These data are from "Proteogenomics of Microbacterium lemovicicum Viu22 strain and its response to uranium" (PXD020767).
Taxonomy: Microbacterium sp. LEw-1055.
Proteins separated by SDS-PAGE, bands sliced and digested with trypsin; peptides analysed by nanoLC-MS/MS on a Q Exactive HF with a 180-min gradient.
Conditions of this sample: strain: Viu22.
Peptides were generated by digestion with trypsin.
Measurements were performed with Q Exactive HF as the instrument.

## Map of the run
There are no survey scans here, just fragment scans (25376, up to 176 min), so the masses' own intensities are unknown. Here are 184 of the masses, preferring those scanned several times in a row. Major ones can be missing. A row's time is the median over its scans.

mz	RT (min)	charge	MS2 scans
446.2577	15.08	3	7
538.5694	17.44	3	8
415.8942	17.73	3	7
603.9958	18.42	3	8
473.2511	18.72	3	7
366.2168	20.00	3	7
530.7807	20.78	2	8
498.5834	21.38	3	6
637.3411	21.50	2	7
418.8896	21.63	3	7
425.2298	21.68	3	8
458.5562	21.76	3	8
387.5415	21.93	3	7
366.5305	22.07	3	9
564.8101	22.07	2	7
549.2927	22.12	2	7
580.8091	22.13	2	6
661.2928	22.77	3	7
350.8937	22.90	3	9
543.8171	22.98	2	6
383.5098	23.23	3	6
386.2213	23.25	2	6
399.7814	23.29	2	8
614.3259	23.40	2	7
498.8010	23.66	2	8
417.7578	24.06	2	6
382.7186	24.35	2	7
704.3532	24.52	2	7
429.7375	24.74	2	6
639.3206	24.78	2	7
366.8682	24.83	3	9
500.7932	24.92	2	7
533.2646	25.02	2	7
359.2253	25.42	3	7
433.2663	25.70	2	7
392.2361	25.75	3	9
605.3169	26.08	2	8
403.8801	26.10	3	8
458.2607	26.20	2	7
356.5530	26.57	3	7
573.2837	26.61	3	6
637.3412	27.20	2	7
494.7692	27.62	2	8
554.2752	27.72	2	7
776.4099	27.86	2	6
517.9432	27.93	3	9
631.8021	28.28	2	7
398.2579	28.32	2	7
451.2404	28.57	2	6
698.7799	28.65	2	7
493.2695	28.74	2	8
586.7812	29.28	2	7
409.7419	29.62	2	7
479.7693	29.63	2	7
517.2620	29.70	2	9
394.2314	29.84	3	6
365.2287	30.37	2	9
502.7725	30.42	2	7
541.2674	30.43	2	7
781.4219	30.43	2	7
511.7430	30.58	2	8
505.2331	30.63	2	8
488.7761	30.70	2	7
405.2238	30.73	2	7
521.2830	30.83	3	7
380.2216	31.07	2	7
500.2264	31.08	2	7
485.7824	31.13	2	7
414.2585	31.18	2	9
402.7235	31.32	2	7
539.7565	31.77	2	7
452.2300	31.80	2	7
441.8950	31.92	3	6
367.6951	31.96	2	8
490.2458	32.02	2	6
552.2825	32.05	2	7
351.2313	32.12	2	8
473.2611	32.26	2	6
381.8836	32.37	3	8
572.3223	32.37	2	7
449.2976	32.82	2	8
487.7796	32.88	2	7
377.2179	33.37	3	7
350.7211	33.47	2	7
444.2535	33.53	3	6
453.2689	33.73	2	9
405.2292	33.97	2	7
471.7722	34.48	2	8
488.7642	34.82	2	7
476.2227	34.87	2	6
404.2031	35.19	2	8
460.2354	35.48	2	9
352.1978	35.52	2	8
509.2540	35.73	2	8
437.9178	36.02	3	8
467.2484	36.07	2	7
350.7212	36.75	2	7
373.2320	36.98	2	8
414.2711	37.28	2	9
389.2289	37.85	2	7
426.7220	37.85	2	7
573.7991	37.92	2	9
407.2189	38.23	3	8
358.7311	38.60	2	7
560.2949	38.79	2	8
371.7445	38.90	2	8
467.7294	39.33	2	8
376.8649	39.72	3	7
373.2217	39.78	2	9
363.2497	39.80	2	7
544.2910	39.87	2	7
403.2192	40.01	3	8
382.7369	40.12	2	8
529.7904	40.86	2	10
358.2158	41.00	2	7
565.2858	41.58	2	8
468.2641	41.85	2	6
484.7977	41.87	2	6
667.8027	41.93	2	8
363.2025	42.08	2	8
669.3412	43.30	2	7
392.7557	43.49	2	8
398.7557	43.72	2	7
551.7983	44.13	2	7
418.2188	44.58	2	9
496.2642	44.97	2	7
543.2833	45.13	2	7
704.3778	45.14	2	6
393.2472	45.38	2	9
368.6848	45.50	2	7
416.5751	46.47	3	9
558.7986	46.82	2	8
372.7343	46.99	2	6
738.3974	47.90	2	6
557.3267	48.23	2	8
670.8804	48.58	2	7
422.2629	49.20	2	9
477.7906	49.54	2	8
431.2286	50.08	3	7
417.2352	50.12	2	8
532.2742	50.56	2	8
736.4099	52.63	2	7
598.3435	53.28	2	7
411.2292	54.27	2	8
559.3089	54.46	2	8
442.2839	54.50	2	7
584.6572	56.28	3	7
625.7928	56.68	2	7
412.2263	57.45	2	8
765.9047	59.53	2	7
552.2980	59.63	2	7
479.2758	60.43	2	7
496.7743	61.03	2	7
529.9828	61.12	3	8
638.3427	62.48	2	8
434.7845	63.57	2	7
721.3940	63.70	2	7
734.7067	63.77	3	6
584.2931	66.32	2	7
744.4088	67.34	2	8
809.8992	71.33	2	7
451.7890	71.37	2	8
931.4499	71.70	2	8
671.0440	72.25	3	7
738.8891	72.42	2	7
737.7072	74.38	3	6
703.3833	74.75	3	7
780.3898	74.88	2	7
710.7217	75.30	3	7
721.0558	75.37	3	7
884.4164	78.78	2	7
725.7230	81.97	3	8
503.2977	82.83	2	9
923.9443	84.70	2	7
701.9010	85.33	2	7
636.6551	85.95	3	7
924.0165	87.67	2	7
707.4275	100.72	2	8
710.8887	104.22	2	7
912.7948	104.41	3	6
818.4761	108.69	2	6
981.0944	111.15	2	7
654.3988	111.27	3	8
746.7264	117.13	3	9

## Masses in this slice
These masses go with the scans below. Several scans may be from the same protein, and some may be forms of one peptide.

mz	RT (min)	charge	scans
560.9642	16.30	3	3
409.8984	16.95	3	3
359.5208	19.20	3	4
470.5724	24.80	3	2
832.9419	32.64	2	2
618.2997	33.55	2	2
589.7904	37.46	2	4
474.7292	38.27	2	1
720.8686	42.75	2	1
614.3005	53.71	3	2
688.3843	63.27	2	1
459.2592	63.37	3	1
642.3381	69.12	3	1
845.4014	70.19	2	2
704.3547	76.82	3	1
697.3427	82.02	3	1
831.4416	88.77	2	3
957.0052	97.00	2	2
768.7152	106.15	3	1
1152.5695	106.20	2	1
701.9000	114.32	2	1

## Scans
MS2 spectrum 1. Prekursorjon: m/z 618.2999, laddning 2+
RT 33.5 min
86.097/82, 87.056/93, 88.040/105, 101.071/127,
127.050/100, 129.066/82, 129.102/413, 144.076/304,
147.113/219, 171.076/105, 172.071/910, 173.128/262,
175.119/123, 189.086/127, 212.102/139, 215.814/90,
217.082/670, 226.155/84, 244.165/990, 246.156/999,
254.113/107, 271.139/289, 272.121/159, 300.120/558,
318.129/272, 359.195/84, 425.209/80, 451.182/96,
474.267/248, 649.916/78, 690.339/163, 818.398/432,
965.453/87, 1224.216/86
Call: NGVDGVYTADPK (prob. 90%)
Fragment annotation:
y2: 244.165
b2: 172.071
y1-H2O: 129.102
a2: 144.076
b3: 271.139
y1: 147.113
internal GVD: 272.121
b3-NH3: 254.113
Imm-D: 88.040
internal YTAD: 451.182
a1: 87.056
y9: 965.453
y2-H2O: 226.155
y3: 359.195
Likely also present: TDTVQTDLDAR, 2+, precursor 617.80. Ions: y1 175.119, b2 217.082, y2 246.156, b3 318.129, y4 474.267, y6 690.339, y7 818.398

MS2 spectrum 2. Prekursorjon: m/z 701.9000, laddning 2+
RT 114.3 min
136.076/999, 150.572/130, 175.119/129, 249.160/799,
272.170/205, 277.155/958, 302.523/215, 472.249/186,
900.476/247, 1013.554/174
Call: LYLLSLLDEAPR (prob. 85%) or LYILSLLDEAPR (prob. 10%)
Fragment annotation under the best match:
Imm-Y: 136.076
b2: 277.155
a2: 249.160
y8: 900.476
y2: 272.170
y4: 472.249
y9: 1013.554
y1: 175.119

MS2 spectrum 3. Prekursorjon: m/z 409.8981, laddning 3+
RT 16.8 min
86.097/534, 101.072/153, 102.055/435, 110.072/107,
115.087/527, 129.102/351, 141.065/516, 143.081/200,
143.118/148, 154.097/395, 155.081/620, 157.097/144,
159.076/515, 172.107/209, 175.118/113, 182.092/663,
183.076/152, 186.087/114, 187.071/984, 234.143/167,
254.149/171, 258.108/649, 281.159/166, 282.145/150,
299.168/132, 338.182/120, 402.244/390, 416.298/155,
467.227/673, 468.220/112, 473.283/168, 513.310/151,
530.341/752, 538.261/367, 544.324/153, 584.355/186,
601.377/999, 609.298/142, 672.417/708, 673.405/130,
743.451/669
Call: QAVGEAAANIRK (prob. 99%)
Fragment annotation:
y5: 601.377
internal GE: 187.071
y4: 530.341
y6: 672.417
b5-H2O: 467.227
y7: 743.451
b2-H2O: 182.092
internal GEA: 258.108
Imm-L/I: 86.097
internal AA-CO: 115.087
internal GE-CO: 159.076
Imm-E: 102.055
b6-H2O: 538.261
y1-H2O: 129.102
a2: 172.107
internal AA: 143.081
y5-NH3: 584.355
b3-H2O: 281.159
y3: 416.298
a1: 101.072
b2-NH3: 183.076
y4-NH3: 513.310
b3-NH3: 282.145
internal VG: 157.097
b7-H2O: 609.298
b3: 299.168
b4-H2O: 338.182
internal AN: 186.087

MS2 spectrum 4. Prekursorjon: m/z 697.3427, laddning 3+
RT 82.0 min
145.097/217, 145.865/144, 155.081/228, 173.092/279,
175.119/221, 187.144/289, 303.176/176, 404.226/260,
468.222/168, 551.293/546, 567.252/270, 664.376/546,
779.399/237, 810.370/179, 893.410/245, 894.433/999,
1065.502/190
Call: TADAHATAATATLDDLFTGAR (prob. 99%)
Fragment annotation:
y8: 894.433
y5: 551.293
y6: 664.376
b2: 173.092
b6: 567.252
y4: 404.226
b10-H2O: 893.410
y7: 779.399
b2-H2O: 155.081
y1: 175.119
a2: 145.097
b12-H2O: 1065.502
b9: 810.370
y3: 303.176

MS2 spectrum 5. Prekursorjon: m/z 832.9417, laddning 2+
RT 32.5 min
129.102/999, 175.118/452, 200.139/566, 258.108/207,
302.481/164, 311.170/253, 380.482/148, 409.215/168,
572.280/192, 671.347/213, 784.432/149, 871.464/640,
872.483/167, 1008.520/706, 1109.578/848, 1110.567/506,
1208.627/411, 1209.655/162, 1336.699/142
Call: AKEQVTHSLVYAYR (prob. 99%)
Fragment annotation:
y9: 1109.578
y8: 1008.520
y7: 871.464
b2: 200.139
y1: 175.118
y10: 1208.627
b3-H2O: 311.170
y5: 671.347
internal EQ: 258.108
y4: 572.280
y3: 409.215
y6: 784.432
y11: 1336.699

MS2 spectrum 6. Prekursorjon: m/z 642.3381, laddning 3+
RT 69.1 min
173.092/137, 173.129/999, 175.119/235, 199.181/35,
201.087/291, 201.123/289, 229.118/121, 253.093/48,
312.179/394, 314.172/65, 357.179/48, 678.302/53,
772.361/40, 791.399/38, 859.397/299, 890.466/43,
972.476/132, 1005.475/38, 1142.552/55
Call: TVLDAGLLHDVIGGHDHR (prob. 90%)
Fragment annotation:
a2: 173.129
y2: 312.179
b2: 201.123
y1: 175.119
internal LD: 229.118
y10: 1142.552
y6: 678.302
internal HD: 253.093
internal LDAG: 357.179
y8: 890.466
y7: 791.399
y9: 1005.475

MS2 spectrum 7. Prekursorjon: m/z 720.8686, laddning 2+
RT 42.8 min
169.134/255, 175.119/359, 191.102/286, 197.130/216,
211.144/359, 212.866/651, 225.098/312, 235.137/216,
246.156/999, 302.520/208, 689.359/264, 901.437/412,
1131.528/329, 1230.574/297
Call: LPVTEPDQVSAER (prob. 90%)
Fragment annotation:
y8: 901.437
y1: 175.119
b2: 211.144
y10: 1131.528
y6: 689.359

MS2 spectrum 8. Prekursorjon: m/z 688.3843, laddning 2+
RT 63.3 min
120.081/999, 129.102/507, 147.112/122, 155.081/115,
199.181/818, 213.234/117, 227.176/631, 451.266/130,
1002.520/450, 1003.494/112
Call: LLFPGPAKEFEK (prob. 90%)
Fragment annotation:
Imm-F: 120.081
a2: 199.181
b2: 227.176
y1-H2O: 129.102
y9: 1002.520
internal PGPAK: 451.266
y1: 147.112
internal PG: 155.081

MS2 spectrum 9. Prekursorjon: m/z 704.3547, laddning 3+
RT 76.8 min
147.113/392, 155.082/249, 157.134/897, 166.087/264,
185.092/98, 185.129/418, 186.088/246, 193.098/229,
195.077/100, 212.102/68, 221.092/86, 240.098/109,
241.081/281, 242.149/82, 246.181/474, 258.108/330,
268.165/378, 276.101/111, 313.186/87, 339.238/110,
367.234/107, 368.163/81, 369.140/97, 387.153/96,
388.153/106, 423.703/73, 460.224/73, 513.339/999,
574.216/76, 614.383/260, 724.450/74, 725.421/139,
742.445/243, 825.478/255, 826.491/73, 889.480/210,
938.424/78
Call: ALQEEFGYANVM[Oxidation]QTPGLVK (prob. 99%)
Fragment annotation:
y5: 513.339
a2: 157.134
y2: 246.181
b2: 185.129
y1: 147.113
internal PGL: 268.165
internal QE: 258.108
y6: 614.383
y8-CH4SO: 825.478
internal PG: 155.082
internal AN: 186.088
y7: 742.445
internal GY-CO: 193.098
y8: 889.480
y7-NH3: 725.421
internal M[Oxidation]Q: 276.101
internal QE-H2O: 240.098
internal PGLV: 367.234
internal QEE-H2O: 369.140
internal QEE: 387.153
b3: 313.186
internal GY: 221.092
internal LQ: 242.149
internal FGY: 368.163
b8: 938.424

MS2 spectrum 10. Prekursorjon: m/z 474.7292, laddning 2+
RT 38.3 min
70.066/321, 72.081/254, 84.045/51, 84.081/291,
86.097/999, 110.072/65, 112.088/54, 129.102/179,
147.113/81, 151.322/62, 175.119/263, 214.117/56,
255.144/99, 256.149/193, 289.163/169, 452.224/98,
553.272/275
Call: [Gln->pyro-Glu]-QNGLTYNR (prob. 98%)
Fragment annotation:
Imm-L/I: 86.097
y4: 553.272
y1: 175.119
y2: 289.163
y3: 452.224
Imm-R-NH3: 112.088
a1: 84.045

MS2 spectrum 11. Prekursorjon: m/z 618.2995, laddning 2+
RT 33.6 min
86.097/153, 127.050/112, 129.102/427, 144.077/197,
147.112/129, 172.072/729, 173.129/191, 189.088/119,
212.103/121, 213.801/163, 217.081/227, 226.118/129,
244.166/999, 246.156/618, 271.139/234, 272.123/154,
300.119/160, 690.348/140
Same precursor as scan 1 and at about the same time. Shared peaks include scan 1's b2, b3, y1 and y2.
Call: NGVDGVYTADPK (prob. 90%)
Fragment annotation:
y2: 244.166
b2: 172.072
y1-H2O: 129.102
b3: 271.139
a2: 144.077
internal GVD: 272.123
y1: 147.112

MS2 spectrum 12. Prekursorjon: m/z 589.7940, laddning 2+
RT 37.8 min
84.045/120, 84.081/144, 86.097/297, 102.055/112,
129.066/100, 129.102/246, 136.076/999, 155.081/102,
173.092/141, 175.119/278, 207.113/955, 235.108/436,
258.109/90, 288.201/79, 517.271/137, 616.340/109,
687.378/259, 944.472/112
Call: AYADAAVAEAAR (prob. 90%)
Fragment annotation:
Imm-Y: 136.076
a2: 207.113
b2: 235.108
y1: 175.119
y7: 687.378
y5: 517.271
Imm-E-H2O: 84.045
Imm-E: 102.055
y10: 944.472
y6: 616.340
internal ADA: 258.109

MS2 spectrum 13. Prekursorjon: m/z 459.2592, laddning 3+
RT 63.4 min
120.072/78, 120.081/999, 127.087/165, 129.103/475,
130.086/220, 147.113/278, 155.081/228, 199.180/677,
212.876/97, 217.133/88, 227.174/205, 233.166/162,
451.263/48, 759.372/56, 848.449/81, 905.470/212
Call: LLFPGPAKEFEK (prob. 90%)
Fragment annotation:
Imm-F: 120.081
a2: 199.180
y1-H2O: 129.103
y1: 147.113
internal PG: 155.081
y1-NH3: 130.086
y8: 905.470
b2: 227.174
internal PG-CO: 127.087
y7: 848.449
internal PGPAK: 451.263

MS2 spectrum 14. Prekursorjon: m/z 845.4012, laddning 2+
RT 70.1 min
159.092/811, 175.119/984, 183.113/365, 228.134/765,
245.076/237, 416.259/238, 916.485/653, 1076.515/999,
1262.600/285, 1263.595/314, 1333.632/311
Call: GAVEAWC[Carbamidomethyl]GSAEGVLQR (prob. 90%)
Fragment annotation:
y10: 1076.515
y1: 175.119
Imm-W: 159.092
b3: 228.134
y9: 916.485
y11 13C: 1263.595
y12: 1333.632
y11: 1262.600
y3: 416.259

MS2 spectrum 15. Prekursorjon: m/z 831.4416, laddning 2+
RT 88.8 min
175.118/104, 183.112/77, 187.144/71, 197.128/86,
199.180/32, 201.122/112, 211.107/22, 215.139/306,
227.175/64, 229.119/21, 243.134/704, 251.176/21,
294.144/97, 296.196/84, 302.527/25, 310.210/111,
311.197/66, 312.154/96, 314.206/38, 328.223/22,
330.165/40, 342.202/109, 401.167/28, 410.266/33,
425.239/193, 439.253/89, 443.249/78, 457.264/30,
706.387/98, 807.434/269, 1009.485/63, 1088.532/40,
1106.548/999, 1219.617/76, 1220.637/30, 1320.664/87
Call: LEVTLPSDTPFTSVR (prob. 99%)
Fragment annotation:
y10: 1106.548
b2: 243.134
a2: 215.139
y7: 807.434
b4-H2O: 425.239
internal VT: 201.122
b3: 342.202
y1: 175.118
y6: 706.387
internal EVT-H2O: 312.154
y12: 1320.664
b4: 443.249
internal VT-H2O: 183.112
y11: 1219.617
y9: 1009.485
y10-H2O: 1088.532
internal EVT: 330.165
a3: 314.206
internal PSDT: 401.167
internal EV-H2O: 211.107
internal EV: 229.119

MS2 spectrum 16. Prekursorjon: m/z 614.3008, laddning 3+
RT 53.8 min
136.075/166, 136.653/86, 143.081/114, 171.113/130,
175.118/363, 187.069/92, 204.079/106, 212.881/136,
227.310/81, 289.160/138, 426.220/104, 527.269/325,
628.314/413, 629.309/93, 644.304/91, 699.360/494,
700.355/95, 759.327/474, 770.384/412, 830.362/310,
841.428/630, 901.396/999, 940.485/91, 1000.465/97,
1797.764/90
Call: DSRDAVDAAVAAATTHGGR (prob. 99%)
Fragment annotation:
b9: 901.396
y9: 841.428
y7: 699.360
b7: 759.327
y6: 628.314
y8: 770.384
y1: 175.118
y5: 527.269
b8: 830.362
y3: 289.160
internal AV: 171.113
internal AA: 143.081
y4: 426.220
b10: 1000.465
internal DA: 187.069
b6: 644.304
y10: 940.485

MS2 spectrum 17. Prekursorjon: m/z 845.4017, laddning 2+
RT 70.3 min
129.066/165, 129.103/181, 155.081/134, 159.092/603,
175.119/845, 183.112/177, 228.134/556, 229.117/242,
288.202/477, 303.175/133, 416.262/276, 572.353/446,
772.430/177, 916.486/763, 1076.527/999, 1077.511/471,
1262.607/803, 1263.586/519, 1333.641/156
Same precursor as scan 14 and at about the same time. Shared peaks include that scan's b3, y1, y3, y9, y10, y11 and y12.
Call: GAVEAWC[Carbamidomethyl]GSAEGVLQR (prob. 99%)
Fragment annotation:
y10: 1076.527
y1: 175.119
y11: 1262.607
y9: 916.486
Imm-W: 159.092
b3: 228.134
y5: 572.353
y3: 416.262
internal VE: 229.117
y7: 772.430
b2: 129.066
y12: 1333.641
y2: 303.175

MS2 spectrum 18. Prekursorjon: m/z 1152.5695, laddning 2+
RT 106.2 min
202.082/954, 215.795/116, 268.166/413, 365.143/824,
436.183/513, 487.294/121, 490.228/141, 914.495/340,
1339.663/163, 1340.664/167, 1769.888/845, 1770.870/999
Call: SNYAVPGLYFYDNDVVQIAR (prob. 90%)
Fragment annotation:
b2: 202.082
y15: 1769.888
b3: 365.143
b4: 436.183
internal AVP: 268.166
y8: 914.495
y11 13C: 1340.664
y11: 1339.663
y4: 487.294

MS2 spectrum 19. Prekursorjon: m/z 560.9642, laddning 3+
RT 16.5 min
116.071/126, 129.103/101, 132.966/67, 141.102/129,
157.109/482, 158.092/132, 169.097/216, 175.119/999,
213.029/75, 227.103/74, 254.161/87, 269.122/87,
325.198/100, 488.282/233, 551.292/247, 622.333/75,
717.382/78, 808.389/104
Call: RPAPEAADRTQALER (prob. 99%)
Fragment annotation:
y1: 175.119
y1-H2O: 157.109
b5: 551.292
y4: 488.282
internal PA: 169.097
y1-NH3: 158.092
internal PA-CO: 141.102
b8: 808.389
b3: 325.198
b2: 254.161
y6: 717.382
b6: 622.333
internal PE: 227.103

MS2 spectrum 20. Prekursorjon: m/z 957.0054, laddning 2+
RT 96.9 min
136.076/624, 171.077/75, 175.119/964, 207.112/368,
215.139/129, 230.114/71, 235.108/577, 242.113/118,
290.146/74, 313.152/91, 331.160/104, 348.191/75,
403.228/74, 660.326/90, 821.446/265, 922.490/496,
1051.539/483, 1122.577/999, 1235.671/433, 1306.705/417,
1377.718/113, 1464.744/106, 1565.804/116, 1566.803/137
Call: AYITSAALAETGYVVLDR (prob. 99%)
Fragment annotation:
y10: 1122.577
y1: 175.119
Imm-Y: 136.076
b2: 235.108
y8: 922.490
y9: 1051.539
y11: 1235.671
y12: 1306.705
a2: 207.112
y7: 821.446
y15 13C: 1566.803
internal IT: 215.139
y15: 1565.804
y13: 1377.718
y14: 1464.744
internal TSAA: 331.160
b7-H2O: 660.326
b3: 348.191
y3: 403.228
y2: 290.146
internal SAA: 230.114

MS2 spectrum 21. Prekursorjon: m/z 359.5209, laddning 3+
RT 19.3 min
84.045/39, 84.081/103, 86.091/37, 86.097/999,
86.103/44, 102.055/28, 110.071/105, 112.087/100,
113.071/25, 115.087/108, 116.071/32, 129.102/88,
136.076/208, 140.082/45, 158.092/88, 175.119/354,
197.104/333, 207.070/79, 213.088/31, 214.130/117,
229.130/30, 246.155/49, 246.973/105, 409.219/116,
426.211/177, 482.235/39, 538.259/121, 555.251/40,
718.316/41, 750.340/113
Call: LGRPDEYAR (prob. 99%)
Fragment annotation:
Imm-L/I: 86.097
y1: 175.119
Imm-Y: 136.076
internal GRPD: 426.211
y4: 538.259
internal GR: 214.130
y3: 409.219
y6: 750.340
Imm-R-NH3: 112.087
y1-NH3: 158.092
y2: 246.155
Imm-E-H2O: 84.045
y8 2+: 482.235
internal PD: 213.088
y2-NH3: 229.130
Imm-E: 102.055

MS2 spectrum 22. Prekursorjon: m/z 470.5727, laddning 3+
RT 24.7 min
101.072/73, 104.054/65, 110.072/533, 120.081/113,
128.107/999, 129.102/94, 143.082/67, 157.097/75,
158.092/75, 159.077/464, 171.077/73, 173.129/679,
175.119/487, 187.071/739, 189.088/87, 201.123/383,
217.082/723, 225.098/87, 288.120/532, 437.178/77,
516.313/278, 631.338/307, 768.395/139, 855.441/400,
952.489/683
Call: VTDAAPSHDELVR (prob. 99%)
Fragment annotation:
internal DA: 187.071
internal TD: 217.082
y8: 952.489
a2: 173.129
Imm-H: 110.072
internal TDA: 288.120
y1: 175.119
internal DA-CO: 159.077
y7: 855.441
b2: 201.123
y5: 631.338
y4: 516.313
y6: 768.395
internal TD-CO: 189.088
internal SH: 225.098
internal PSHD: 437.178
y1-NH3: 158.092
internal AA: 143.082

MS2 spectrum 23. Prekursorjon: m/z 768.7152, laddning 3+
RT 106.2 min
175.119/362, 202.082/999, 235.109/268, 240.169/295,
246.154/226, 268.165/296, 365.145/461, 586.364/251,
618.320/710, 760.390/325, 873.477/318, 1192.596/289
Call: SNYAVPGLYFYDNDVVQIAR (prob. 90%)
Fragment annotation:
b2: 202.082
b3: 365.145
y1: 175.119
internal AVP: 268.165
y10: 1192.596
internal YA: 235.109
y5: 586.364
y2: 246.154

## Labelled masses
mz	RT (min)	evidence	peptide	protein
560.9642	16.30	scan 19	RPAPEAADRTQALER	-
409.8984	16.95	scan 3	QAVGEAAANIRK	rplF
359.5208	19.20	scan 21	LGRPDEYAR	-
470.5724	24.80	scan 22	VTDAAPSHDELVR	-
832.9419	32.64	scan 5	AKEQVTHSLVYAYR	rplT
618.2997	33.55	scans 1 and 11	NGVDGVYTADPK	-
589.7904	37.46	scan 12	AYADAAVAEAAR	-
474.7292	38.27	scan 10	[Gln->pyro-Glu]-QNGLTYNR	rplT
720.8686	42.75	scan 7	LPVTEPDQVSAER	-
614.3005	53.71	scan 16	DSRDAVDAAVAAATTHGGR	-
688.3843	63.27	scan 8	LLFPGPAKEFEK	-
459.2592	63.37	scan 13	LLFPGPAKEFEK	-
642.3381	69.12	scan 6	TVLDAGLLHDVIGGHDHR	-
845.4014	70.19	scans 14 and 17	GAVEAWC[Carbamidomethyl]GSAEGVLQR	-
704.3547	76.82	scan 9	ALQEEFGYANVM[Oxidation]QTPGLVK	-
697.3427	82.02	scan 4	TADAHATAATATLDDLFTGAR	-
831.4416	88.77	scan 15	LEVTLPSDTPFTSVR	-
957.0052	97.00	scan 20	AYITSAALAETGYVVLDR	-
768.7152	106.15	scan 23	SNYAVPGLYFYDNDVVQIAR	-
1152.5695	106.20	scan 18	SNYAVPGLYFYDNDVVQIAR	-
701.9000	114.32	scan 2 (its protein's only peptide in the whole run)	LYLLSLLDEAPR	PadR family transcriptional regulator (A0A147EXA4) (rests on one peptide)

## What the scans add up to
- Scans 5 and 10: 2 peptides of Large ribosomal subunit protein bL20 (rplT, A0A147F3R0, Microbacterium testaceum). These scans cover residues 35-48 and 71-78 of its 127 residues.